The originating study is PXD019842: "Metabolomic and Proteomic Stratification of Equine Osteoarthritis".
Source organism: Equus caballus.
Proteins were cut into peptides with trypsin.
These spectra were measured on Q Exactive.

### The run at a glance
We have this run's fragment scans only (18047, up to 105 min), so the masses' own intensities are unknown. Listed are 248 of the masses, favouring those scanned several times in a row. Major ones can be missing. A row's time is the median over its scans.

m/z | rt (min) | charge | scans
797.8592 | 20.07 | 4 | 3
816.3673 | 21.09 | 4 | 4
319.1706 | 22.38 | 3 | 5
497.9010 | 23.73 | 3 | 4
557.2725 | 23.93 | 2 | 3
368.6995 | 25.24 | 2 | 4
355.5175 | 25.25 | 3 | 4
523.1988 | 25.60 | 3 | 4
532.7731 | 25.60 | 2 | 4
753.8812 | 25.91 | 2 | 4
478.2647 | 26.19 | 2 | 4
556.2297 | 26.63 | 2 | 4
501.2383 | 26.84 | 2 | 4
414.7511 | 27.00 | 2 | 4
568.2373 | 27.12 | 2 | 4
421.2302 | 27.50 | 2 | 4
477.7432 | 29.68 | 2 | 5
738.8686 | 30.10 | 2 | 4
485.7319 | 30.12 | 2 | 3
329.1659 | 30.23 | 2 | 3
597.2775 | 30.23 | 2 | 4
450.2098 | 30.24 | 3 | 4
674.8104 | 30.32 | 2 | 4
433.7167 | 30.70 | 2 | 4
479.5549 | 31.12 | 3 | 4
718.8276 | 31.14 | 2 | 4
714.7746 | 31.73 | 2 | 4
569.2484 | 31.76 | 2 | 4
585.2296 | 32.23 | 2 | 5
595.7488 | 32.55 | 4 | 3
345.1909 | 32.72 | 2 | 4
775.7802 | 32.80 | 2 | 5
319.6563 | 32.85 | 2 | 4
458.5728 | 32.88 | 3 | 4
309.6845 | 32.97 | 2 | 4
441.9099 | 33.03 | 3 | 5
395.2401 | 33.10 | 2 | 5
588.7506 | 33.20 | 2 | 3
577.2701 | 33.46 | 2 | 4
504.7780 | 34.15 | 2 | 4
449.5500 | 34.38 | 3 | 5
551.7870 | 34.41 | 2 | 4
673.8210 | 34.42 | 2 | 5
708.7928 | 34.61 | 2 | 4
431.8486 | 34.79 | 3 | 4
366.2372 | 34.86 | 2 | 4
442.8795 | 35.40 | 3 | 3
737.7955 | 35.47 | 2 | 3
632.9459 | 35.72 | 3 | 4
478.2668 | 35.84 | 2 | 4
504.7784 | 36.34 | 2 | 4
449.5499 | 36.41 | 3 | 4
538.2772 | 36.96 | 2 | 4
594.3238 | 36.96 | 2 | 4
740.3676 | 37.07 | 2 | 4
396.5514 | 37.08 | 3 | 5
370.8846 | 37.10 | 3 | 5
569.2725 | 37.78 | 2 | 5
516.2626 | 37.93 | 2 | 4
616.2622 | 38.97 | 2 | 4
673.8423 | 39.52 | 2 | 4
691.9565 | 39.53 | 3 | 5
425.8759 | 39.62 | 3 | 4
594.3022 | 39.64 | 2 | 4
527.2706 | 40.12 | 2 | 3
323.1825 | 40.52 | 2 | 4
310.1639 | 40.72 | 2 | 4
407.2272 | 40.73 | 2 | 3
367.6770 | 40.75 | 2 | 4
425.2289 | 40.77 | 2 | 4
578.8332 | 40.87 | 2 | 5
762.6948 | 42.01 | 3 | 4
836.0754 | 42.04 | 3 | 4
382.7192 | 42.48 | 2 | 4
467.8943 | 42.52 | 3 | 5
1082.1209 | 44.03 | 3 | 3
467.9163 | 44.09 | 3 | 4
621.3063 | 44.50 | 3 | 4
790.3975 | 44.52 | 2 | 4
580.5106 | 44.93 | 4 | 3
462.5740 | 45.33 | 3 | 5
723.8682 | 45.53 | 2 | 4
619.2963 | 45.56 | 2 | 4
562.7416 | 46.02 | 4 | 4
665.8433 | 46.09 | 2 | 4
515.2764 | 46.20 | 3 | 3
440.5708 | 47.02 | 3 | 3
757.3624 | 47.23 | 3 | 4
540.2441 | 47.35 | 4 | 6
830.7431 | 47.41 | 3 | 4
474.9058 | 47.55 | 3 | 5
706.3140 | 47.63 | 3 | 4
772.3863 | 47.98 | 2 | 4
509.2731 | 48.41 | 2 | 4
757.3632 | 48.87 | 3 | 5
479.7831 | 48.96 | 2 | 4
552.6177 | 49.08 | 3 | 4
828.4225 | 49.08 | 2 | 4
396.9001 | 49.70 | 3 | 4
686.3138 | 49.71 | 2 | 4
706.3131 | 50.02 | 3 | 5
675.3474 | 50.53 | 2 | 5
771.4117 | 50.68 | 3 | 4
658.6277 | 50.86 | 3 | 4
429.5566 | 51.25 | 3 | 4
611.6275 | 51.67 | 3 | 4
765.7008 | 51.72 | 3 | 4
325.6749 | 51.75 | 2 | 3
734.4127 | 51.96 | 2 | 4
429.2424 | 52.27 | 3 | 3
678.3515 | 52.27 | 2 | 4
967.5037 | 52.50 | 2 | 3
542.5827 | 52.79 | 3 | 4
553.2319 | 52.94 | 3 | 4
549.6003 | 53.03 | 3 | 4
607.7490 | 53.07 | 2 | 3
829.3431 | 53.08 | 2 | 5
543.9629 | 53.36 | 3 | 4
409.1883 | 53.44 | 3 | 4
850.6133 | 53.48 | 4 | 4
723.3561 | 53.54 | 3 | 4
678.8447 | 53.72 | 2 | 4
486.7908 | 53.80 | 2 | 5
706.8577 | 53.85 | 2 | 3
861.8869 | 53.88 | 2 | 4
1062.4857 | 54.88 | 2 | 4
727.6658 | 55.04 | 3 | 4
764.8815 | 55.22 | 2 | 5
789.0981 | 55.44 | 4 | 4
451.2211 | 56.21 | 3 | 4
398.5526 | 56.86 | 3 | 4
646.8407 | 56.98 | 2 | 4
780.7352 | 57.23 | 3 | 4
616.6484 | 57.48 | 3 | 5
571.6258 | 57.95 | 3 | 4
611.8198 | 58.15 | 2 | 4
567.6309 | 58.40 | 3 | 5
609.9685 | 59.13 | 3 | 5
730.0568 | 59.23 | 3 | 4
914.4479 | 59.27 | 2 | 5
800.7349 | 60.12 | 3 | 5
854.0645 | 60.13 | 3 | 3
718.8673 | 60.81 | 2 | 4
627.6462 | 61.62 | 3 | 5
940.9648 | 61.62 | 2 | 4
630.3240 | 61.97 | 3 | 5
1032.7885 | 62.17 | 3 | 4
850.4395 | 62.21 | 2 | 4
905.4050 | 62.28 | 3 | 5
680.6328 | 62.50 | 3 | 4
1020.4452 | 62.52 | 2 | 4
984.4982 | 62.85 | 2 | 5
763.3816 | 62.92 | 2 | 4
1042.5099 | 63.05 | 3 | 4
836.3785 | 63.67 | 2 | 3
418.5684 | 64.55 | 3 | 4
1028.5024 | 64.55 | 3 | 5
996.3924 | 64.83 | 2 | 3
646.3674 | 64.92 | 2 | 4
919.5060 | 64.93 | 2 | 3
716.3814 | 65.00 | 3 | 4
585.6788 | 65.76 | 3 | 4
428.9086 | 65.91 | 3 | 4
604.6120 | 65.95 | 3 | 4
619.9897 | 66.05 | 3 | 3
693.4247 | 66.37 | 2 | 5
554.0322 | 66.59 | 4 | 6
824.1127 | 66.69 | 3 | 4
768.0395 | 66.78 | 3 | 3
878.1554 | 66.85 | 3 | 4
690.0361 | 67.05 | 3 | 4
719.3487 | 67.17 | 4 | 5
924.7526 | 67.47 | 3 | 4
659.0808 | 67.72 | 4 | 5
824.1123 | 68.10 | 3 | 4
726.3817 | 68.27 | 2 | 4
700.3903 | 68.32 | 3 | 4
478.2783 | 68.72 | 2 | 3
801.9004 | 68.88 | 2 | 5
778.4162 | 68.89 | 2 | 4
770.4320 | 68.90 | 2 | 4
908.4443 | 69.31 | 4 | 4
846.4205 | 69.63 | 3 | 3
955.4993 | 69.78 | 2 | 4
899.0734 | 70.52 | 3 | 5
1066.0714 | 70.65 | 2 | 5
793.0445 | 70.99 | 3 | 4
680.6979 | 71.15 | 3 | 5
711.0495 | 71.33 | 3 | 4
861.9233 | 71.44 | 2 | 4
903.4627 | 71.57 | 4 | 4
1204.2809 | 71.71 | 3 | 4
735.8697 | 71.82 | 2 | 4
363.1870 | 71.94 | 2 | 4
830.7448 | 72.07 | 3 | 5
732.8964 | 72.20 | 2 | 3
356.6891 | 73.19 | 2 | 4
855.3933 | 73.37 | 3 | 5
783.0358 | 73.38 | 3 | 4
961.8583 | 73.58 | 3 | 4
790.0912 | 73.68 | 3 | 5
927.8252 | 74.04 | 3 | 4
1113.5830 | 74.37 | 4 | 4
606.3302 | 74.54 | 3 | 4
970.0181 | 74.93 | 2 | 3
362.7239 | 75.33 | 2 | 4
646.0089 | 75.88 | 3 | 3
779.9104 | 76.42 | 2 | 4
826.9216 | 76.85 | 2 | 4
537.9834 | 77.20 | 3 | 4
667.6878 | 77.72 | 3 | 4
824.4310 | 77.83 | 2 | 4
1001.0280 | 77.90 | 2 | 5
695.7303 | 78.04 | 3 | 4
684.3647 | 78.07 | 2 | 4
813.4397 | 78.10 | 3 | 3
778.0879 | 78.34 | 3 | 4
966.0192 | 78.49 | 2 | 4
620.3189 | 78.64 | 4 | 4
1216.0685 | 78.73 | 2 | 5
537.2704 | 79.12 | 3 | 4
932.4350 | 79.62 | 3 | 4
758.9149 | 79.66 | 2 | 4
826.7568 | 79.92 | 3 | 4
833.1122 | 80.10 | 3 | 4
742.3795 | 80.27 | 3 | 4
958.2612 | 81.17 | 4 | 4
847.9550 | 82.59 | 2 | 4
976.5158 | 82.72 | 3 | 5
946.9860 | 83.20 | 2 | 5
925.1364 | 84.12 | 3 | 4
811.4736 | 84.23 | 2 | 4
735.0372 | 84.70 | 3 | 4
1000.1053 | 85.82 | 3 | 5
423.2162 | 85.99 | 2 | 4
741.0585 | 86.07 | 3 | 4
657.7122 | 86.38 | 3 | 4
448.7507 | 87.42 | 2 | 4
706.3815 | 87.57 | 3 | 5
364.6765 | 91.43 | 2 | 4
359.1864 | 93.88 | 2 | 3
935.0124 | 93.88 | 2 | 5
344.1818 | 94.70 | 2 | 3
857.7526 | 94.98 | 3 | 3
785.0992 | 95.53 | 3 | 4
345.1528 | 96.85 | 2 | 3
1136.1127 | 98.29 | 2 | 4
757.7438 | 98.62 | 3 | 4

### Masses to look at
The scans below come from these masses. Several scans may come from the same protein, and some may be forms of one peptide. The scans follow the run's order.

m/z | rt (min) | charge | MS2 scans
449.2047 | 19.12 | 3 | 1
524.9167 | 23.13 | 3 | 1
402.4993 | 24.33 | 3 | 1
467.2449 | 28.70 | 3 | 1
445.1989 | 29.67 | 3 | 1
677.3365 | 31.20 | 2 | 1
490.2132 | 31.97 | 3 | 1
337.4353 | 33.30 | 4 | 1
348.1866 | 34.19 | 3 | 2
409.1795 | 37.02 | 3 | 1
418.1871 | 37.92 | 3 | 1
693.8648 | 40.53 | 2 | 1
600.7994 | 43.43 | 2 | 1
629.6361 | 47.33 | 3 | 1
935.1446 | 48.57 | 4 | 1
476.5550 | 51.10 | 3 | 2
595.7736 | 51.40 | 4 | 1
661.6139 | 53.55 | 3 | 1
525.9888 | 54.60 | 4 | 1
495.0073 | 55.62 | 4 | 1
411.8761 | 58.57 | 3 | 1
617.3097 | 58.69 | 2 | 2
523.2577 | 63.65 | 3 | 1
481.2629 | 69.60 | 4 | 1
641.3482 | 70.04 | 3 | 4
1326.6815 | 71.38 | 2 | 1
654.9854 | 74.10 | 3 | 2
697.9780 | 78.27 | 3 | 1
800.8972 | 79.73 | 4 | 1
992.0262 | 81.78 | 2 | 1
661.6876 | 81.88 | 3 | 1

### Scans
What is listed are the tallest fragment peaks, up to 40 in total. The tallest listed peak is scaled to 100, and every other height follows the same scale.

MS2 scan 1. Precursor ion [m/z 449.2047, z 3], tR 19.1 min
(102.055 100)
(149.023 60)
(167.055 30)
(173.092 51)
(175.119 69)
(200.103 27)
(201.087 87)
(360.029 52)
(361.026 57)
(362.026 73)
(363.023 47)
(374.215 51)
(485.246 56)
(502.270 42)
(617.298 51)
Proposed sequence: AEAQEAEDQQAR, 0.90
Protein: Proprotein convertase subtilisin/kexin type 1 inhibitor (PCSK1N, A0A3Q2HJY4)
Ions assigned:
m/z 102.06: imm. E
m/z 173.09: a2
m/z 175.12: y1
m/z 200.10: AQ internal
m/z 201.09: b2
m/z 374.22: y3
m/z 485.25: y4-NH3
m/z 502.27: y4
m/z 617.30: y5

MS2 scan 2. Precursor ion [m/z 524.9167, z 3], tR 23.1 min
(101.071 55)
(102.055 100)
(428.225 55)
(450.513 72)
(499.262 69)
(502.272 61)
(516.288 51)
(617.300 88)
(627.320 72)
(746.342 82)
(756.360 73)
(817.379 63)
Against scan 1, this peptide measures about 227.14 Da heavier. Recurring here: scan 1's y4 and y5. Shifted by that mass: that scan's b2 to 428.23 (b4 here).
Proposed sequence: ARAEAQEAEDQQAR, 0.99
Protein: Proprotein convertase subtilisin/kexin type 1 inhibitor (PCSK1N, A0A3Q2HJY4)
Ions assigned:
m/z 101.07: imm. Q
m/z 102.06: imm. E
m/z 428.23: b4
m/z 499.26: b5
m/z 502.27: y4
m/z 617.30: y5
m/z 627.32: b6
m/z 746.34: y6
m/z 756.36: b7
m/z 817.38: y7

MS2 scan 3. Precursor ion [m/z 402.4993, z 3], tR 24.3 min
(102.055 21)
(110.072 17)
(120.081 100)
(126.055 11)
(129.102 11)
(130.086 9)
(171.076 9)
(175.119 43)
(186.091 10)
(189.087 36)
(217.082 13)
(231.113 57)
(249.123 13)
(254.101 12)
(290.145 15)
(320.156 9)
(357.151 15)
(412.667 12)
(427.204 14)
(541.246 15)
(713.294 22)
Proposed sequence: EFSEGDNHDR, 0.99
Protein: Clusterin (CLU, Q29482)
Ions assigned:
m/z 102.06: a1
m/z 110.07: imm. H
m/z 120.08: imm. F
m/z 175.12: y1
m/z 189.09: SE-CO internal
m/z 217.08: SE internal
m/z 249.12: a2
m/z 290.15: y2
m/z 357.15: y6^2
m/z 412.67: y7-H2O^2
m/z 427.20: y3
m/z 541.25: y4
m/z 713.29: y6

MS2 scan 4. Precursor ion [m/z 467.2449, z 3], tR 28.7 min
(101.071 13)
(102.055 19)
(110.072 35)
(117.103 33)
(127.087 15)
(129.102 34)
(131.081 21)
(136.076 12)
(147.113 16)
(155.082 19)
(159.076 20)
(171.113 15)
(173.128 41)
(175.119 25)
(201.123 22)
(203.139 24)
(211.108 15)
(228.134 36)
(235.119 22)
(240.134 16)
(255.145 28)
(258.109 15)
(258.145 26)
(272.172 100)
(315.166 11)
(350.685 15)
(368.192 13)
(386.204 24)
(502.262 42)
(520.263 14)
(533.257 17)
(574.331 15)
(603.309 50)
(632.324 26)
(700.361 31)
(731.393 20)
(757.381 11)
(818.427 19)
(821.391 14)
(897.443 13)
Proposed sequence: VQSAVGTGPTTEPR, 0.99
Protein: Apolipoprotein E (APOE, F6VBP9)
Ions assigned:
m/z 101.07: imm. Q
m/z 102.06: imm. E
m/z 127.09: GP-CO internal
m/z 131.08: SA-CO internal
m/z 155.08: GP internal
m/z 159.08: SA internal
m/z 171.11: AV internal
m/z 175.12: y1
m/z 211.11: b2-NH3
m/z 228.13: b2
m/z 240.13: SAV-H2O internal
m/z 255.15: y2-NH3
m/z 258.15: SAV internal
m/z 272.17: y2
m/z 315.17: b3
m/z 350.69: y6^2
m/z 368.19: b4-H2O
m/z 386.20: b4
m/z 502.26: y4
m/z 603.31: y5
m/z 700.36: b8
m/z 757.38: y7
m/z 897.44: y9-H2O

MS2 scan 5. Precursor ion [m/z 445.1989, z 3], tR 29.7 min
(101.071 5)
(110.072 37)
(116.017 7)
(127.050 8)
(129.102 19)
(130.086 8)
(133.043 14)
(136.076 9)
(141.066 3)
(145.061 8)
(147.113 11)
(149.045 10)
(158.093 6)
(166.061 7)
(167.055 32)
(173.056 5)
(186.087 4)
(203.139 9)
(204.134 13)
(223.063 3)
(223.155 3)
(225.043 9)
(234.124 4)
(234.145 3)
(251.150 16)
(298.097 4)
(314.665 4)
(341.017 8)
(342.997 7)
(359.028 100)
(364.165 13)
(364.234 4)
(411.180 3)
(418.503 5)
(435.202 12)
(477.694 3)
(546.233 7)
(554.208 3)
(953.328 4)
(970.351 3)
Proposed sequence: ILHC[Carbamidomethyl]SC[Carbamidomethyl]QAC[Carbamidomethyl]GK, 0.99
Protein: Neuroblastoma suppressor of tumorigenicity 1 (NBL1, A0A9L0S7A9)
Ions assigned:
m/z 101.07: imm. Q
m/z 110.07: imm. H
m/z 129.10: y1-H2O
m/z 130.09: y1-NH3
m/z 133.04: imm. C(cam)
m/z 147.11: y1
m/z 204.13: y2
m/z 364.17: y3
m/z 364.23: b3
m/z 411.18: LHC[Carbamidomethyl] internal
m/z 435.20: y4
m/z 546.23: y5-NH3
m/z 554.21: y9^2
m/z 953.33: y8-NH3
m/z 970.35: y8

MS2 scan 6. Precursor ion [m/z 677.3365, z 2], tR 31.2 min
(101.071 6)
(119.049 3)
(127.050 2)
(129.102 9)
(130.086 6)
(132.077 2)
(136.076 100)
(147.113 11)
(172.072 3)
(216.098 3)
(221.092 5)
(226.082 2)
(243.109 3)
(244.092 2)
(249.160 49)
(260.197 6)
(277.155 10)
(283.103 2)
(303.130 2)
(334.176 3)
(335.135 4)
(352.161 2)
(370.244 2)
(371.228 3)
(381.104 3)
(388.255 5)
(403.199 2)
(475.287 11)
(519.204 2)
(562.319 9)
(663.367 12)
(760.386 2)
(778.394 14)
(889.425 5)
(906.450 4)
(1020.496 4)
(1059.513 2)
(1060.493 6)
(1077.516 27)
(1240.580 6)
Proposed sequence: IYGNQDTSSQLK, 0.99
Protein: Inter-alpha-trypsin inhibitor heavy chain 2 (ITIH2, F7DAF6)
Ions assigned:
m/z 101.07: imm. Q
m/z 129.10: y1-H2O
m/z 130.09: y1-NH3
m/z 136.08: imm. Y
m/z 147.11: y1
m/z 172.07: GN internal
m/z 216.10: SQ internal
m/z 221.09: YG internal
m/z 243.11: NQ internal
m/z 244.09: QD internal
m/z 249.16: a2
m/z 260.20: y2
m/z 277.16: b2
m/z 303.13: SSQ internal
m/z 334.18: b3
m/z 335.14: YGN internal
m/z 370.24: y3-H2O
m/z 371.23: y3-NH3
m/z 388.26: y3
m/z 475.29: y4
m/z 562.32: y5
m/z 663.37: y6
m/z 760.39: y7-H2O
m/z 778.39: y7
m/z 889.43: y8-NH3
m/z 906.45: y8
m/z 1020.50: y9
m/z 1059.51: y10-H2O
m/z 1060.49: y10-NH3
m/z 1077.52: y10
m/z 1240.58: y11

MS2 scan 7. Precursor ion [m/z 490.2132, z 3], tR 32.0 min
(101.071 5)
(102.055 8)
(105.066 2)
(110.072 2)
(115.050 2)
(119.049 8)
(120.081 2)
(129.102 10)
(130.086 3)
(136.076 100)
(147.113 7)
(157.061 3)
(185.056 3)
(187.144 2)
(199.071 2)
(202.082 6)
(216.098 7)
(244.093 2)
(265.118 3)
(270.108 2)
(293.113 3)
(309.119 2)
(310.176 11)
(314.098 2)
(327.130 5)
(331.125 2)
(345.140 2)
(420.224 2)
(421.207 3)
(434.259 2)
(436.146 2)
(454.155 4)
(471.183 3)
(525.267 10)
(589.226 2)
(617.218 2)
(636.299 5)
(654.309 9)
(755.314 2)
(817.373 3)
Proposed sequence: SNEGTYYESQYK, 0.99
Protein: Ceruloplasmin (CP, F6PQ46)
Ions assigned:
m/z 101.07: imm. Q
m/z 102.06: imm. E
m/z 129.10: y1-H2O
m/z 130.09: y1-NH3
m/z 136.08: imm. Y
m/z 147.11: y1
m/z 185.06: b2-NH3
m/z 202.08: b2
m/z 216.10: SQ internal
m/z 244.09: NE internal
m/z 265.12: TY internal
m/z 293.11: YE internal
m/z 310.18: y2
m/z 314.10: b3-NH3
m/z 327.13: ESQ-H2O internal
m/z 331.13: b3
m/z 345.14: ESQ internal
m/z 420.22: y3-H2O
m/z 421.21: y3-NH3
m/z 471.18: b5-H2O
m/z 525.27: y4
m/z 636.30: y5-H2O
m/z 654.31: y5
m/z 817.37: y6

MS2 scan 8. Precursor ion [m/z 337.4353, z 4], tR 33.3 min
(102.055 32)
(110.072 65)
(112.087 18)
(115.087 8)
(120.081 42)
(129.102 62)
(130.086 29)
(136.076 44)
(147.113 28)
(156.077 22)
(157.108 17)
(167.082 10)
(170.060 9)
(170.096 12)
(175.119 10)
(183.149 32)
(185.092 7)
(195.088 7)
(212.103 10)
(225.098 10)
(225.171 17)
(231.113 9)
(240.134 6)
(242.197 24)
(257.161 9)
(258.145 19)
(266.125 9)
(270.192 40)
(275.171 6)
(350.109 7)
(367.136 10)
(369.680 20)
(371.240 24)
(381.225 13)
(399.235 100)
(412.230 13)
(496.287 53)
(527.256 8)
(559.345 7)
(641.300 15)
Proposed sequence: RIEPIPDNHQK, 0.99
Protein: Immunoglobulin heavy constant mu (IGHM, A0A3Q2I9S7) (or a close relative)
Ions assigned:
m/z 102.06: imm. E
m/z 110.07: imm. H
m/z 112.09: imm. R-NH3
m/z 129.10: y1-H2O
m/z 130.09: y1-NH3
m/z 147.11: y1
m/z 240.13: b4-NH3^2
m/z 242.20: a2
m/z 257.16: y2-H2O
m/z 258.15: y2-NH3
m/z 266.13: HQ internal
m/z 270.19: b2
m/z 275.17: y2
m/z 367.14: DNH internal
m/z 369.68: y6^2
m/z 371.24: a3
m/z 381.23: b3-H2O
m/z 399.24: b3
m/z 412.23: y3
m/z 496.29: b4
m/z 641.30: y5

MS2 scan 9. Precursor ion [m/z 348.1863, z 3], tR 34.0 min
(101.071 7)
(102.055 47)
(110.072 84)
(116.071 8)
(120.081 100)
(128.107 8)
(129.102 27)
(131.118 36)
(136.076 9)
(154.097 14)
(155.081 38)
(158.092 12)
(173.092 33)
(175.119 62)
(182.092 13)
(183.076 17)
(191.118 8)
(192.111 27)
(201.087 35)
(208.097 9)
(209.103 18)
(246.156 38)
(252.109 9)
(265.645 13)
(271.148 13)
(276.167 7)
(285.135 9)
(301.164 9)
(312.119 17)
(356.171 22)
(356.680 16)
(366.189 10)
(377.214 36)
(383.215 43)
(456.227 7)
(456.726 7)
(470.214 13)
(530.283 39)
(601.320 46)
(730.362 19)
Proposed sequence: LQAEAFHAR, 0.99
Protein: Apolipoprotein E (APOE, F6VBP9)
Ions assigned:
m/z 101.07: imm. Q
m/z 102.06: imm. E
m/z 110.07: imm. H
m/z 120.08: imm. F
m/z 158.09: y1-NH3
m/z 173.09: AE-CO internal
m/z 175.12: y1
m/z 183.08: AE-H2O internal
m/z 192.11: y3^2
m/z 201.09: AE internal
m/z 209.10: HA internal
m/z 246.16: y2
m/z 265.65: y4^2
m/z 285.14: FH internal
m/z 301.16: y5^2
m/z 356.17: AFH internal
m/z 356.68: y6-H2O^2
m/z 366.19: y3-NH3
m/z 383.22: y3
m/z 456.23: y8-H2O^2
m/z 456.73: y8-H2O^2 iso1
m/z 530.28: y4
m/z 601.32: y5
m/z 730.36: y6

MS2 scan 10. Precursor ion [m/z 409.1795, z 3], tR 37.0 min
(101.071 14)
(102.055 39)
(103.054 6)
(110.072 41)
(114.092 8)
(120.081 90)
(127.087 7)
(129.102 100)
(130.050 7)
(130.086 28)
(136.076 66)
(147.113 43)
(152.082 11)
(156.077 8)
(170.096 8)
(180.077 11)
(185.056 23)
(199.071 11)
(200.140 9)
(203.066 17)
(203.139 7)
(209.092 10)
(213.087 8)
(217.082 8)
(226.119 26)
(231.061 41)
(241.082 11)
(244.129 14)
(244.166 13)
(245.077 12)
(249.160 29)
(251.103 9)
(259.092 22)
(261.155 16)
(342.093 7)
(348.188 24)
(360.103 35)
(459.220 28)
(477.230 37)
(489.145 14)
Proposed sequence: DDEEFIESNK, 0.99
Protein: Ceruloplasmin (CP, F6PQ46)
Ions assigned:
m/z 102.06: imm. E
m/z 120.08: imm. F
m/z 129.10: y1-H2O
m/z 130.09: y1-NH3
m/z 147.11: y1
m/z 199.07: ES-H2O internal
m/z 203.07: a2
m/z 217.08: ES internal
m/z 231.06: b2
m/z 241.08: EE-H2O internal
m/z 244.13: y2-NH3
m/z 245.08: DE internal
m/z 259.09: EE internal
m/z 261.16: y2
m/z 342.09: b3-H2O
m/z 348.19: y3
m/z 360.10: b3
m/z 459.22: y4-H2O
m/z 477.23: y4
m/z 489.15: b4

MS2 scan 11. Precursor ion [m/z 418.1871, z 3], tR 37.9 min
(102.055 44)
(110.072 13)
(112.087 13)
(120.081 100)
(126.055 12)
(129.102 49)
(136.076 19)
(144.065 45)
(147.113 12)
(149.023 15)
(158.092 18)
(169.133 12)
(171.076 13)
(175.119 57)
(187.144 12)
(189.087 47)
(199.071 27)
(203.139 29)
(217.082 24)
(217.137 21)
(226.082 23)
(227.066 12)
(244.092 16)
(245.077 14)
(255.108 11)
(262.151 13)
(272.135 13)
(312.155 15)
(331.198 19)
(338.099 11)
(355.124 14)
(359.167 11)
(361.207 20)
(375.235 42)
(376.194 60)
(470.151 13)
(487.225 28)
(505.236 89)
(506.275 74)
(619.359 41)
Proposed sequence: ENEDFLESNR, 0.90
Protein: Ceruloplasmin (CP, F6PQ46)
Ions assigned:
m/z 102.06: a1
m/z 112.09: imm. R-NH3
m/z 120.08: imm. F
m/z 158.09: y1-NH3
m/z 175.12: y1
m/z 189.09: ES-CO internal
m/z 199.07: ES-H2O internal
m/z 217.08: ES internal
m/z 226.08: b2-H2O
m/z 227.07: b2-NH3
m/z 244.09: b2
m/z 245.08: ED internal
m/z 272.14: y2-NH3
m/z 355.12: b3-H2O
m/z 359.17: y3-NH3
m/z 376.19: y3
m/z 470.15: b4-H2O
m/z 487.23: y4-H2O
m/z 505.24: y4

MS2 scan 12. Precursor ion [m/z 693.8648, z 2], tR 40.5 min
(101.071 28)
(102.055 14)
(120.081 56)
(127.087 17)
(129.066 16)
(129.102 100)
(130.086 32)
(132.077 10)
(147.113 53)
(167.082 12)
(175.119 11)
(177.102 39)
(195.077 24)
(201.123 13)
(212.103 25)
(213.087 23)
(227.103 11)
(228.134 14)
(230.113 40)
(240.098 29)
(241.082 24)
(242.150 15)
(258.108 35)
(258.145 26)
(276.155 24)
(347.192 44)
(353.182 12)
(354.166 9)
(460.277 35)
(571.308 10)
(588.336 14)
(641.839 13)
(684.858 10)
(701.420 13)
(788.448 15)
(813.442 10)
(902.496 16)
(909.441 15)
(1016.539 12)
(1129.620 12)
Proposed sequence: QELNNSLQLAEK, 0.99
Protein: Clusterin (CLU, Q29482)
Ions assigned:
m/z 101.07: a1
m/z 102.06: imm. E
m/z 129.10: y1-H2O
m/z 130.09: y1-NH3
m/z 147.11: y1
m/z 201.12: SL internal
m/z 228.13: LN internal
m/z 230.11: a2
m/z 240.10: b2-H2O
m/z 241.08: b2-NH3
m/z 242.15: LQ internal
m/z 258.11: b2
m/z 258.15: y2-H2O
m/z 276.16: y2
m/z 347.19: y3
m/z 353.18: b3-H2O
m/z 354.17: b3-NH3
m/z 460.28: y4
m/z 571.31: y5-NH3
m/z 588.34: y5
m/z 684.86: p-H2O^2
m/z 701.42: y6
m/z 788.45: y7
m/z 902.50: y8
m/z 909.44: b8-H2O
m/z 1016.54: y9
m/z 1129.62: y10

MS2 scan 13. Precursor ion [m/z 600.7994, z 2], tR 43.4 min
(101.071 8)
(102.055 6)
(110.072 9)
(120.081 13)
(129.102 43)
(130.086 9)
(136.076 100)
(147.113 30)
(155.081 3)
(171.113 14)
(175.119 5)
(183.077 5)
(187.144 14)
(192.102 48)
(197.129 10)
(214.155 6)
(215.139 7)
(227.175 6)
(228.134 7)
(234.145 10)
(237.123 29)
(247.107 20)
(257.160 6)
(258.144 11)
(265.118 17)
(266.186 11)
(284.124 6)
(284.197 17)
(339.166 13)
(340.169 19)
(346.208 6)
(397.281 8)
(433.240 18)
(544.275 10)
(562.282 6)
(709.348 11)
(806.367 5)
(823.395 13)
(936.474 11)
Proposed sequence: YTLNFESAQK, 0.99
Protein: Versican core protein (VCAN, A0A5F5PVK6)
Ions assigned:
m/z 101.07: imm. Q
m/z 102.06: imm. E
m/z 120.08: imm. F
m/z 129.10: y1-H2O
m/z 130.09: y1-NH3
m/z 136.08: imm. Y
m/z 147.11: y1
m/z 187.14: TL-CO internal
m/z 197.13: TL-H2O internal
m/z 215.14: TL internal
m/z 228.13: LN internal
m/z 237.12: a2
m/z 247.11: b2-H2O
m/z 257.16: y2-H2O
m/z 258.14: y2-NH3
m/z 265.12: b2
m/z 346.21: y3
m/z 433.24: y4
m/z 544.28: y5-H2O
m/z 562.28: y5
m/z 709.35: y6
m/z 806.37: y7-NH3
m/z 823.40: y7
m/z 936.47: y8

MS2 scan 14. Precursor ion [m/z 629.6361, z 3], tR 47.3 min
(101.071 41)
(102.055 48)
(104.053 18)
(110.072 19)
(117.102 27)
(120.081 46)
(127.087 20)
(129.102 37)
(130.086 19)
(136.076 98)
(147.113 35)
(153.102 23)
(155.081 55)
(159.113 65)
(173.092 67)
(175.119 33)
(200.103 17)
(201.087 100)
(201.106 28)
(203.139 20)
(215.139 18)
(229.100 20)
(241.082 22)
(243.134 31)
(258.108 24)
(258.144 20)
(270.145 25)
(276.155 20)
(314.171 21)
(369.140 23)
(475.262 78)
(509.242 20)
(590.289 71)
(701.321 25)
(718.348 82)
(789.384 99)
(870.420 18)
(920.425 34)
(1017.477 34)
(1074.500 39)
Proposed sequence: AELEEQLGPMAQDTQAR, 0.99
Protein: Apolipoprotein E (APOE, F6VBP9)
Ions assigned:
m/z 101.07: imm. Q
m/z 102.06: imm. E
m/z 104.05: imm. M
m/z 127.09: GP-CO internal
m/z 155.08: GP internal
m/z 173.09: a2
m/z 175.12: y1
m/z 200.10: AQ internal
m/z 201.09: b2
m/z 201.11: PM-CO internal
m/z 215.14: EL-CO internal
m/z 229.10: PM internal
m/z 243.13: EL internal
m/z 258.11: EQ internal
m/z 314.17: b3
m/z 475.26: y4
m/z 509.24: y9^2
m/z 590.29: y5
m/z 701.32: y6-NH3
m/z 718.35: y6
m/z 789.38: y7
m/z 870.42: b8
m/z 920.43: y8
m/z 1017.48: y9
m/z 1074.50: y10

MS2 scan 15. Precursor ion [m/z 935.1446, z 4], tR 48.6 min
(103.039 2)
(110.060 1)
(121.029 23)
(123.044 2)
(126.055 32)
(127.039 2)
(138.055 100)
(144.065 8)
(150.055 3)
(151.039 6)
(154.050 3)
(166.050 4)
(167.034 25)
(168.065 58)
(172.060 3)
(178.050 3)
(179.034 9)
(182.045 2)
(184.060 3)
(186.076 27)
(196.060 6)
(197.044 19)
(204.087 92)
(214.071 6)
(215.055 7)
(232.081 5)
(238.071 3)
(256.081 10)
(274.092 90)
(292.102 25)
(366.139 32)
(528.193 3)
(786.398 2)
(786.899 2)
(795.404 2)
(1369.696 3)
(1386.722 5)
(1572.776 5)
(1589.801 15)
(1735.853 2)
Proposed sequence: no confident match

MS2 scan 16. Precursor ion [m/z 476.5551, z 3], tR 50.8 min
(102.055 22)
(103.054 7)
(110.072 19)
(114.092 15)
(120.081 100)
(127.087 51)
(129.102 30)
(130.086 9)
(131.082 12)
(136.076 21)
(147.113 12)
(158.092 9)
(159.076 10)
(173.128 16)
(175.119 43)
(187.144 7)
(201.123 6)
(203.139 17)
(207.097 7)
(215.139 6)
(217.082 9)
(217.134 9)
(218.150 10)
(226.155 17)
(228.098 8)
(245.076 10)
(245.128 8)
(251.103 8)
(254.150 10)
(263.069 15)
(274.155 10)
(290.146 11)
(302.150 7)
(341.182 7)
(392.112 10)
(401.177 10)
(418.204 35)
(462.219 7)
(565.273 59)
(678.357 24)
Proposed sequence: ASSIM[Oxidation]DELFQDR, 0.99
Protein: Clusterin (CLU, Q29482)
Ions assigned:
m/z 102.06: imm. E
m/z 120.08: imm. F
m/z 131.08: a2
m/z 158.09: y1-NH3
m/z 159.08: b2
m/z 173.13: SI-CO internal
m/z 175.12: y1
m/z 201.12: SI internal
m/z 217.08: DE-CO internal
m/z 228.10: b3-H2O
m/z 245.08: DE internal
m/z 263.07: M[Oxidation]D internal
m/z 290.15: y2
m/z 341.18: b4-H2O
m/z 392.11: M[Oxidation]DE internal
m/z 401.18: y3-NH3
m/z 418.20: y3
m/z 565.27: y4
m/z 678.36: y5

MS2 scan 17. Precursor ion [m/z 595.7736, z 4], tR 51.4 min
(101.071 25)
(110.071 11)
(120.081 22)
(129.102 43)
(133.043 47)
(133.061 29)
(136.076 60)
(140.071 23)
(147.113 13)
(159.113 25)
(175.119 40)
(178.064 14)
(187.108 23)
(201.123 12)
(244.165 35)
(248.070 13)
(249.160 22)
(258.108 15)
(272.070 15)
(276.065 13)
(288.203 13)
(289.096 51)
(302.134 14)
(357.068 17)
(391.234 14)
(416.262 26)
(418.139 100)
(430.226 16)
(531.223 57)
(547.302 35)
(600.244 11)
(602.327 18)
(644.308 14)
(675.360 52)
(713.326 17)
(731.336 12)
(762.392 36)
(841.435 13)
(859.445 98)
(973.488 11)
Proposed sequence: C[Carbamidomethyl]QEILSVDC[Carbamidomethyl]STNNPSQMQLR, 0.99
Protein: Clusterin (CLU, Q29482)
Ions assigned:
m/z 101.07: imm. Q
m/z 133.04: a1
m/z 159.11: SV-CO internal
m/z 175.12: y1
m/z 187.11: SV internal
m/z 201.12: LS internal
m/z 248.07: C[Carbamidomethyl]S internal
m/z 258.11: QE internal
m/z 272.07: b2-NH3
m/z 276.07: DC[Carbamidomethyl] internal
m/z 288.20: y2
m/z 289.10: b2
m/z 302.13: SVD internal
m/z 416.26: y3
m/z 418.14: b3
m/z 430.23: y7^2
m/z 531.22: b4
m/z 547.30: y4
m/z 644.31: b5
m/z 675.36: y5
m/z 713.33: b6-H2O
m/z 731.34: b6
m/z 762.39: y6
m/z 841.44: y7-H2O
m/z 859.45: y7
m/z 973.49: y8

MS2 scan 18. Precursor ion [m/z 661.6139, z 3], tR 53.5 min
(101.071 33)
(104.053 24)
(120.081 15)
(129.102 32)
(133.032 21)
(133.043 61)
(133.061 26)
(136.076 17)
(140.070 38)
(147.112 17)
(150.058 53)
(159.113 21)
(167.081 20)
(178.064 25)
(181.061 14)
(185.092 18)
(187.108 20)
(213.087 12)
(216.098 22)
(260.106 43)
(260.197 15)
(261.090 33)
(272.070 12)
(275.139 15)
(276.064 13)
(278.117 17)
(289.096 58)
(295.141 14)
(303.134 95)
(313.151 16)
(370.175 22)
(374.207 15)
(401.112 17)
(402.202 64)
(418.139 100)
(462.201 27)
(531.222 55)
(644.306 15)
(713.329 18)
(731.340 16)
Relative to scan 17, this peptide measures about 397.25 Da lighter. Shared peaks include scan 17's b2, b3, b4, b5 and b6. Moved by the same mass: that scan's y4 to 150.06 (y1 here), y5 to 278.12 (y2 here), y7 to 462.20 (y4 here).
Proposed sequence: C[Carbamidomethyl]QEILSVDC[Carbamidomethyl]STNNPSQM, 0.99
Protein: Clusterin (CLU, Q29482)
Ions assigned:
m/z 101.07: imm. Q
m/z 104.05: imm. M
m/z 133.04: a1
m/z 150.06: y1
m/z 159.11: SV-CO internal
m/z 167.08: PS-H2O internal
m/z 185.09: PS internal
m/z 187.11: SV internal
m/z 216.10: TN internal
m/z 260.11: y2-H2O
m/z 261.09: y2-NH3
m/z 272.07: b2-NH3
m/z 276.06: DC[Carbamidomethyl] internal
m/z 278.12: y2
m/z 289.10: b2
m/z 295.14: PSQ-H2O internal
m/z 313.15: PSQ internal
m/z 401.11: b3-NH3
m/z 418.14: b3
m/z 462.20: y4
m/z 531.22: b4
m/z 644.31: b5
m/z 713.33: b6-H2O
m/z 731.34: b6

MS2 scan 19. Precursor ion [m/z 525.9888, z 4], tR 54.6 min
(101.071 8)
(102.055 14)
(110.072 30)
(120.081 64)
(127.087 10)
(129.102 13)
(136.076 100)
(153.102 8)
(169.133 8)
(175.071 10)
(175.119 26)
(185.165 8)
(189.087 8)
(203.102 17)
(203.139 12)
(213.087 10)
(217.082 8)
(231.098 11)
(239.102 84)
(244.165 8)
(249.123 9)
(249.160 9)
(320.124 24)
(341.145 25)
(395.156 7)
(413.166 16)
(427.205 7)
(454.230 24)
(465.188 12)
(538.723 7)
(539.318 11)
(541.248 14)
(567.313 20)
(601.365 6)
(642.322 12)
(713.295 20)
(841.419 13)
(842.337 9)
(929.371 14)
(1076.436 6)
Compared with scan 3, the neutral mass is about 895.45 Da heavier. Shared peaks include that scan's y1, y3, y4 and y6.
Proposed sequence: LPDQLPMTEFSEGDNHDR, 0.99
Protein: Clusterin (CLU, Q29482)
Ions assigned:
m/z 101.07: imm. Q
m/z 102.06: imm. E
m/z 110.07: imm. H
m/z 120.08: imm. F
m/z 175.12: y1
m/z 189.09: SE-CO internal
m/z 203.10: TE-CO internal
m/z 213.09: PD internal
m/z 217.08: SE internal
m/z 231.10: TE internal
m/z 320.12: y5-NH3^2
m/z 341.15: PDQ internal
m/z 427.21: y3
m/z 454.23: b4
m/z 465.19: y8^2
m/z 538.72: y9^2
m/z 539.32: a5
m/z 541.25: y4
m/z 567.31: b5
m/z 713.30: y6
m/z 842.34: y7
m/z 929.37: y8
m/z 1076.44: y9

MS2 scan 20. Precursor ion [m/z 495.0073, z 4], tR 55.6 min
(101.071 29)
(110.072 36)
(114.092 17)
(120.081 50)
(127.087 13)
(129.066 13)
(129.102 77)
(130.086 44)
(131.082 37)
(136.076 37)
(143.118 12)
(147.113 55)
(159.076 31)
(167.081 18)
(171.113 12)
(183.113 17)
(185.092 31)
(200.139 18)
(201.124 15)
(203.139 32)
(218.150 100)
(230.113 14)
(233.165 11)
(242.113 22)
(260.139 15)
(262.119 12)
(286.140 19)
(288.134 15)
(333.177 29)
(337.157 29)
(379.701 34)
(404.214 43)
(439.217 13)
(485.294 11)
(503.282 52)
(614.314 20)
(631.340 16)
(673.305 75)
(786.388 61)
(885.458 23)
Proposed sequence: TWRNDLVSATTTQVADAK, 0.99
Protein: Inter-alpha-trypsin inhibitor heavy chain 2 (ITIH2, F7DAF6)
Ions assigned:
m/z 101.07: imm. Q
m/z 129.10: y1-H2O
m/z 130.09: y1-NH3
m/z 131.08: SA-CO internal
m/z 143.12: VA-CO internal
m/z 147.11: y1
m/z 159.08: SA internal
m/z 171.11: VA internal
m/z 200.14: y2-H2O
m/z 201.12: y2-NH3
m/z 218.15: y2
m/z 230.11: TQ internal
m/z 260.14: a2
m/z 286.14: VAD internal
m/z 288.13: b2
m/z 333.18: y3
m/z 337.16: b5^2
m/z 404.21: y4
m/z 503.28: y5
m/z 614.31: y6-NH3
m/z 631.34: y6
m/z 673.31: b5
m/z 786.39: b6
m/z 885.46: b7

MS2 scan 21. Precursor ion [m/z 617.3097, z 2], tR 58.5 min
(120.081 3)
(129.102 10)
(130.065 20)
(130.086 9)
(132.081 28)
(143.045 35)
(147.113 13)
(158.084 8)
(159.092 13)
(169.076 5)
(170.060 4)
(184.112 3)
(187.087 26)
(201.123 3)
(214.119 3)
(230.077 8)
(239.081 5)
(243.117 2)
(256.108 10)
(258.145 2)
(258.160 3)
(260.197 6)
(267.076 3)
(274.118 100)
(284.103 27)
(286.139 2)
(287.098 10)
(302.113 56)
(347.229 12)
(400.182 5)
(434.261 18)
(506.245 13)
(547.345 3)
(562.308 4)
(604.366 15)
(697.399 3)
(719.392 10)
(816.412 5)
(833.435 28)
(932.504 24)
Proposed sequence: DWVNDGLSSLK, 0.99
Protein: Apolipoprotein C-III (APOC3, P0DN28)
Ions assigned:
m/z 129.10: y1-H2O
m/z 130.09: y1-NH3
m/z 147.11: y1
m/z 159.09: imm. W
m/z 201.12: LS internal
m/z 214.12: VN internal
m/z 230.08: ND internal
m/z 258.15: GLS internal
m/z 260.20: y2
m/z 274.12: a2
m/z 284.10: b2-H2O
m/z 286.14: DGL internal
m/z 287.10: NDG internal
m/z 302.11: b2
m/z 347.23: y3
m/z 400.18: NDGL internal
m/z 434.26: y4
m/z 547.35: y5
m/z 604.37: y6
m/z 719.39: y7
m/z 816.41: y8-NH3
m/z 833.44: y8
m/z 932.50: y9

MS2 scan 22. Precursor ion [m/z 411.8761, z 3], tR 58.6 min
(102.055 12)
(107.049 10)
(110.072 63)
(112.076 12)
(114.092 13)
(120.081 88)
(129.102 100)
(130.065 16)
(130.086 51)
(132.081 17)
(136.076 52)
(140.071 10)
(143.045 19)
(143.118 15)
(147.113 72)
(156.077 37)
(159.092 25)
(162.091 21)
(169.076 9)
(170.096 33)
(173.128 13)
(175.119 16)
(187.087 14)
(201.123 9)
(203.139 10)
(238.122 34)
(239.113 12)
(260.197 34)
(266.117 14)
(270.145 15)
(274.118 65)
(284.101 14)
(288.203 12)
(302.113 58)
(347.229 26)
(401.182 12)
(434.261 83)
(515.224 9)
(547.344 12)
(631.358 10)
The same neutral mass as scan 21, at another charge and at about the same time. Recurring here: scan 21's b2, y1, y2, y3, y4 and y5.
Proposed sequence: DWVNDGLSSLK, 0.99
Protein: Apolipoprotein C-III (APOC3, P0DN28)
Ions assigned:
m/z 129.10: y1-H2O
m/z 130.09: y1-NH3
m/z 147.11: y1
m/z 159.09: imm. W
m/z 173.13: LS-CO internal
m/z 201.12: LS internal
m/z 260.20: y2
m/z 274.12: a2
m/z 284.10: b2-H2O
m/z 302.11: b2
m/z 347.23: y3
m/z 401.18: b3
m/z 434.26: y4
m/z 515.22: b4
m/z 547.34: y5

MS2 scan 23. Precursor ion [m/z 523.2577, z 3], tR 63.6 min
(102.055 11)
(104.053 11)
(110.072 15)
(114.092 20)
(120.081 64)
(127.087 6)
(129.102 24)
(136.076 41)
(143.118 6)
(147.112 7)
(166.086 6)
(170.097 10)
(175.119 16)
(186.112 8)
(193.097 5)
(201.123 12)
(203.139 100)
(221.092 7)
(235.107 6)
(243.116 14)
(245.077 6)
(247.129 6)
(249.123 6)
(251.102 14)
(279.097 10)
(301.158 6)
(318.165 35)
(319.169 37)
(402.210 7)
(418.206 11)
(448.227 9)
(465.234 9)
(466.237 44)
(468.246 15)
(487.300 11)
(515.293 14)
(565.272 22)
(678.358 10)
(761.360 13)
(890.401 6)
Relative to scan 16, this peptide measures about 140.11 Da heavier. Shared peaks include scan 16's y1, y3, y4 and y5.
Proposed sequence: RASSIMDELFQDR, 0.99
Protein: Clusterin (CLU, Q29482)
Ions assigned:
m/z 102.06: imm. E
m/z 104.05: imm. M
m/z 120.08: imm. F
m/z 175.12: y1
m/z 193.10: b4-NH3^2
m/z 402.21: b4
m/z 418.21: y3
m/z 487.30: a5
m/z 515.29: b5
m/z 565.27: y4
m/z 678.36: y5
m/z 761.36: b7
m/z 890.40: b8

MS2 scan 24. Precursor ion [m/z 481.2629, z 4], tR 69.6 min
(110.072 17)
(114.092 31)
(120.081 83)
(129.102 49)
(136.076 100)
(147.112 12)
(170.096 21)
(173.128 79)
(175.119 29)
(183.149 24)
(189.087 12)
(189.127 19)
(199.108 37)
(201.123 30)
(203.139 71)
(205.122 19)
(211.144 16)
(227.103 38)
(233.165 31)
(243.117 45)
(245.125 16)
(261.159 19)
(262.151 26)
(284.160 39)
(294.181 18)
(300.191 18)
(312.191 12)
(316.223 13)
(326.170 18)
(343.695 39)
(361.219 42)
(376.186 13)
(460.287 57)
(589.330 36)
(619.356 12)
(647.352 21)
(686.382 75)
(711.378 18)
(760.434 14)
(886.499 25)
Proposed sequence: LFDSYPITVTVPEVVSR, 0.99
Protein: Clusterin (CLU, Q29482)
Ions assigned:
m/z 120.08: imm. F
m/z 136.08: imm. Y
m/z 173.13: TV-CO internal
m/z 175.12: y1
m/z 183.15: PI-CO internal
m/z 199.11: PE-CO internal
m/z 201.12: TV internal
m/z 211.14: PI internal
m/z 227.10: PE internal
m/z 233.17: a2
m/z 245.13: y2-NH3
m/z 261.16: b2
m/z 262.15: y2
m/z 294.18: PIT-H2O internal
m/z 300.19: VTV internal
m/z 312.19: PIT internal
m/z 326.17: VPE internal
m/z 343.70: y6^2
m/z 361.22: y3
m/z 376.19: b3
m/z 460.29: y4
m/z 589.33: y5
m/z 686.38: y6
m/z 886.50: y8

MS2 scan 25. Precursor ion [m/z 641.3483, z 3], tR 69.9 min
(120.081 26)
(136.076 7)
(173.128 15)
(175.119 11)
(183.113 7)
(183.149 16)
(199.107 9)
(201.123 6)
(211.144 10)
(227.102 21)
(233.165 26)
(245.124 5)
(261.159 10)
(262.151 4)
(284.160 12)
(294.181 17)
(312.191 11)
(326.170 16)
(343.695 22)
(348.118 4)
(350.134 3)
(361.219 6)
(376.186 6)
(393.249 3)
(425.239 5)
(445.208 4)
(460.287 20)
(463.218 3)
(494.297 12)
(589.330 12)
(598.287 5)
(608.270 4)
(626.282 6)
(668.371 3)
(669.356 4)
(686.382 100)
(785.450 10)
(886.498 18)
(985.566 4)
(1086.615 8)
The same neutral mass as scan 24, at another charge and at about the same time. Shared peaks include scan 24's y1, y2, y3, y4, y5, y6, y6^2 and y8.
Proposed sequence: LFDSYPITVTVPEVVSR, 0.99
Protein: Clusterin (CLU, Q29482)
Ions assigned:
m/z 120.08: imm. F
m/z 136.08: imm. Y
m/z 173.13: TV-CO internal
m/z 175.12: y1
m/z 183.11: TV-H2O internal
m/z 183.15: PI-CO internal
m/z 199.11: PE-CO internal
m/z 201.12: TV internal
m/z 211.14: PI internal
m/z 227.10: PE internal
m/z 233.17: a2
m/z 245.12: y2-NH3
m/z 261.16: b2
m/z 262.15: y2
m/z 294.18: PIT-H2O internal
m/z 312.19: PIT internal
m/z 326.17: VPE internal
m/z 343.70: y6^2
m/z 350.13: FDS internal
m/z 361.22: y3
m/z 376.19: b3
m/z 425.24: VPEV internal
m/z 445.21: b4-H2O
m/z 460.29: y4
m/z 463.22: b4
m/z 589.33: y5
m/z 598.29: a5
m/z 608.27: b5-H2O
m/z 626.28: b5
m/z 668.37: y6-H2O
m/z 669.36: y6-NH3
m/z 686.38: y6
m/z 785.45: y7
m/z 886.50: y8
m/z 985.57: y9
m/z 1086.62: y10

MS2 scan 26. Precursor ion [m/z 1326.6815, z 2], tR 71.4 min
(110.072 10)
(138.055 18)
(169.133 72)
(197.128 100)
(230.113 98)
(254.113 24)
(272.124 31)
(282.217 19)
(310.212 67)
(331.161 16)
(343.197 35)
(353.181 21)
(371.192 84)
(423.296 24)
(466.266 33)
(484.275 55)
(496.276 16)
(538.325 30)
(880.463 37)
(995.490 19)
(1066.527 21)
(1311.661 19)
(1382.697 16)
Proposed sequence: unidentified

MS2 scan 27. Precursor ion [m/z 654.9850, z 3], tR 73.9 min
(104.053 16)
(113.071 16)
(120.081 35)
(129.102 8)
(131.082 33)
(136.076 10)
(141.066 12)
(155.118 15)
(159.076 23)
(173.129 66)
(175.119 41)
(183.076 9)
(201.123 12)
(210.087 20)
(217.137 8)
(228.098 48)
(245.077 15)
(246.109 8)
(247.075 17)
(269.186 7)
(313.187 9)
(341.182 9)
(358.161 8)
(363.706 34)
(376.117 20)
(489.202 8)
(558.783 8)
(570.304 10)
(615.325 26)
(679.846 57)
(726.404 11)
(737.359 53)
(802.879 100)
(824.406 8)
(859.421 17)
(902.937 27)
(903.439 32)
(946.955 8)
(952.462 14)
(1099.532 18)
Proposed sequence: ASSIMDELFQDRFFTR, 0.99
Protein: Clusterin (CLU, Q29482)
Ions assigned:
m/z 104.05: imm. M
m/z 120.08: imm. F
m/z 131.08: a2
m/z 141.07: b2-H2O
m/z 159.08: b2
m/z 173.13: SI-CO internal
m/z 175.12: y1
m/z 201.12: SI internal
m/z 228.10: b3-H2O
m/z 245.08: DE internal
m/z 246.11: b3
m/z 247.08: MD internal
m/z 341.18: b4-H2O
m/z 358.16: DEL internal
m/z 363.71: y5^2
m/z 376.12: MDE internal
m/z 489.20: IMDE internal
m/z 558.78: y8^2
m/z 570.30: y4
m/z 615.33: y9^2
m/z 679.85: y10^2
m/z 726.40: y5
m/z 737.36: y11^2
m/z 802.88: y12^2
m/z 824.41: y6-NH3
m/z 859.42: y13^2
m/z 902.94: y14^2
m/z 903.44: y14^2 iso1
m/z 952.46: y7-NH3
m/z 1099.53: y8-NH3

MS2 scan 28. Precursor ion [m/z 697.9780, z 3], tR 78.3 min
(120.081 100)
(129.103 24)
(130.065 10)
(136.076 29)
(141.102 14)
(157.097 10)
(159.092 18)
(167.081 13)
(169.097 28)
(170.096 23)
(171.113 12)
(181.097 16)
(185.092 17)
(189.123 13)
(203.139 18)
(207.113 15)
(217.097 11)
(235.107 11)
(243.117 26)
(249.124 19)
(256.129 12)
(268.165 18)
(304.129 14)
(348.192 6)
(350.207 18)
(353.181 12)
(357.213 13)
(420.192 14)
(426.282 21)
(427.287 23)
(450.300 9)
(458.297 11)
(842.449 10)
Proposed sequence: FSSFWDSTFEDTTPSPAVA, 0.60
Protein: Apolipoprotein C-III (APOC3, P0DN28), if the peptide is right
Ions assigned:
m/z 120.08: imm. F
m/z 159.09: imm. W
m/z 171.11: y2-H2O
m/z 189.12: y2
m/z 207.11: a2
m/z 217.10: b2-H2O
m/z 235.11: b2
m/z 256.13: SPA internal
m/z 268.17: PAV internal
m/z 304.13: b3-H2O
m/z 353.18: PSPA internal
m/z 357.21: y4

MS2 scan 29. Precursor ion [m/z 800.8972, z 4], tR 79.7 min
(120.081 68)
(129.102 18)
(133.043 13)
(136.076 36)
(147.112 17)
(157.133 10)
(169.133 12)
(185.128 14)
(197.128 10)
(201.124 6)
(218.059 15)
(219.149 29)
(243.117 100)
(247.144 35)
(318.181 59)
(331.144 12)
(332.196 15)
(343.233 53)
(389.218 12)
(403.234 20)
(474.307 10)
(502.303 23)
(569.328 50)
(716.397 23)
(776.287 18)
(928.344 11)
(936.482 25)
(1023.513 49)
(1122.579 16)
Proposed sequence: VFALAPGC[Carbamidomethyl]GTTSDSTVALGC[Carbamidomethyl]LVSGYFPEPVK, 0.90
Protein: Immunoglobulin heavy constant mu (IGHM, A0A3Q2I9S7)
Ions assigned:
m/z 120.08: imm. F
m/z 129.10: y1-H2O
m/z 133.04: imm. C(cam)
m/z 136.08: imm. Y
m/z 147.11: y1
m/z 157.13: AL-CO internal
m/z 169.13: PV-CO internal
m/z 185.13: AL internal
m/z 197.13: PV internal
m/z 201.12: TV internal
m/z 218.06: GC[Carbamidomethyl] internal
m/z 219.15: a2
m/z 247.14: b2
m/z 318.18: b3
m/z 331.14: LGC[Carbamidomethyl] internal
m/z 332.20: FAL internal
m/z 343.23: y3
m/z 403.23: FALA internal
m/z 474.31: a5
m/z 502.30: b5
m/z 569.33: y5
m/z 716.40: y6
m/z 936.48: y8
m/z 1023.51: y9
m/z 1122.58: y10

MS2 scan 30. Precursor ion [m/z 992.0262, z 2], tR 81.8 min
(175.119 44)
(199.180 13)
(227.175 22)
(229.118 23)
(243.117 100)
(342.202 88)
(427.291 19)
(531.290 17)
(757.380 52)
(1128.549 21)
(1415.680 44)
Proposed sequence: LLDLITWELEPEGALDR, 0.90
Protein: Dickkopf-related protein 3 (DKK3, F6WE78)
Ions assigned:
m/z 175.12: y1
m/z 199.18: a2
m/z 227.18: b2
m/z 229.12: LD internal
m/z 342.20: b3
m/z 531.29: y5
m/z 757.38: y7
m/z 1128.55: y10
m/z 1415.68: y12

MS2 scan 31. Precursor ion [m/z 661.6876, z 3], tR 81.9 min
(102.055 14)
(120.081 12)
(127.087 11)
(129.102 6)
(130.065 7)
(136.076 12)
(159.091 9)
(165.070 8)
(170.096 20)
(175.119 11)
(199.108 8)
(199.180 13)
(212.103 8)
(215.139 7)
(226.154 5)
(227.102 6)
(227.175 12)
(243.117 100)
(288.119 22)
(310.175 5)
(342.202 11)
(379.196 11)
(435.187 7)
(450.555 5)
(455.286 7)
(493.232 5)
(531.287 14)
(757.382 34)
The same neutral mass as scan 30, at another charge and at about the same time. Shared peaks include scan 30's b2, b3, y1, y5 and y7.
Proposed sequence: LLDLITWELEPEGALDR, 0.90
Protein: Dickkopf-related protein 3 (DKK3, F6WE78)
Ions assigned:
m/z 102.06: imm. E
m/z 159.09: imm. W
m/z 175.12: y1
m/z 199.18: a2
m/z 227.18: b2
m/z 342.20: b3
m/z 379.20: y7^2
m/z 455.29: b4
m/z 531.29: y5
m/z 757.38: y7

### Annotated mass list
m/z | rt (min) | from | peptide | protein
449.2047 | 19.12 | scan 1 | AEAQEAEDQQAR | PCSK1N
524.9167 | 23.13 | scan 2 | ARAEAQEAEDQQAR | PCSK1N
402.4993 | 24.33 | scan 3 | EFSEGDNHDR | CLU
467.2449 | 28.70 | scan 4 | VQSAVGTGPTTEPR | APOE
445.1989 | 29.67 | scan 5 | ILHC[Carbamidomethyl]SC[Carbamidomethyl]QAC[Carbamidomethyl]GK | NBL1
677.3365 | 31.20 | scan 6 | IYGNQDTSSQLK | ITIH2
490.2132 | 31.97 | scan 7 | SNEGTYYESQYK | Ceruloplasmin (F6PQ46)
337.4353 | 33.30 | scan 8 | RIEPIPDNHQK | IGHM (or a close relative)
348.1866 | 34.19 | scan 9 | LQAEAFHAR | APOE
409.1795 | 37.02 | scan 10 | DDEEFIESNK | Ceruloplasmin (F6PQ46)
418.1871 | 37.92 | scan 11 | ENEDFLESNR | Ceruloplasmin (F6PQ46)
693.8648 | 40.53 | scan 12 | QELNNSLQLAEK | CLU
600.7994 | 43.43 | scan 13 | YTLNFESAQK | VCAN
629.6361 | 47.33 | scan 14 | AELEEQLGPMAQDTQAR | APOE
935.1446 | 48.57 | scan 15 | no label | -
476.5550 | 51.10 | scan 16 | ASSIM[Oxidation]DELFQDR | CLU
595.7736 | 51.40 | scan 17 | C[Carbamidomethyl]QEILSVDC[Carbamidomethyl]STNNPSQMQLR | CLU
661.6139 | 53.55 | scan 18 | C[Carbamidomethyl]QEILSVDC[Carbamidomethyl]STNNPSQM | CLU
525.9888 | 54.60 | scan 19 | LPDQLPMTEFSEGDNHDR | CLU
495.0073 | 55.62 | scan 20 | TWRNDLVSATTTQVADAK | ITIH2
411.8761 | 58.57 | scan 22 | DWVNDGLSSLK | APOC3
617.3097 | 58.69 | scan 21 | DWVNDGLSSLK | APOC3
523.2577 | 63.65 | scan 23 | RASSIMDELFQDR | CLU
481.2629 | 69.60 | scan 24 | LFDSYPITVTVPEVVSR | CLU
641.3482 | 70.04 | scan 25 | LFDSYPITVTVPEVVSR | CLU
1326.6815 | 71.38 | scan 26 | no label | -
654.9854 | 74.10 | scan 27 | ASSIMDELFQDRFFTR | CLU
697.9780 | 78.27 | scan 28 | FSSFWDSTFEDTTPSPAVA (uncertain) | APOC3, if the peptide is right
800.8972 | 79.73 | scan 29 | VFALAPGC[Carbamidomethyl]GTTSDSTVALGC[Carbamidomethyl]LVSGYFPEPVK | IGHM
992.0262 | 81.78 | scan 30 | LLDLITWELEPEGALDR | DKK3
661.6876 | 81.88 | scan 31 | LLDLITWELEPEGALDR | DKK3

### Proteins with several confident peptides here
- Scans 1 and 2: 2 peptides of Proprotein convertase subtilisin/kexin type 1 inhibitor (PCSK1N, A0A3Q2HJY4). These scans cover residues 91-104 of its 260 residues.
- Scans 3, 12, 16, 17, 18, 19, 23, 24, 25 and 27: 9 peptides of Clusterin (CLU, Q29482). These scans cover residues 181-197, 265-282, 305-336 and 409-425 of its 449 residues.
- Scans 4, 9 and 14: 3 peptides of Apolipoprotein E (APOE, F6VBP9). These scans cover residues 91-107, 256-264 and 287-300 of its 303 residues.
- Scans 6 and 20: 2 peptides of Inter-alpha-trypsin inhibitor heavy chain 2 (ITIH2, F7DAF6). These scans cover residues 357-374 and 476-487 of its 946 residues.
- Scans 7, 10 and 11: 3 peptides of Ceruloplasmin (CP, F6PQ46). These scans cover residues 248-257, 484-495 and 946-955 of its 1066 residues.
- Scans 8 and 29: 2 peptides of Immunoglobulin heavy constant mu (IGHM, A0A3Q2I9S7). These scans cover residues 36-66 and 125-135 of its 453 residues. 1 of the peptides could also come from a close relative.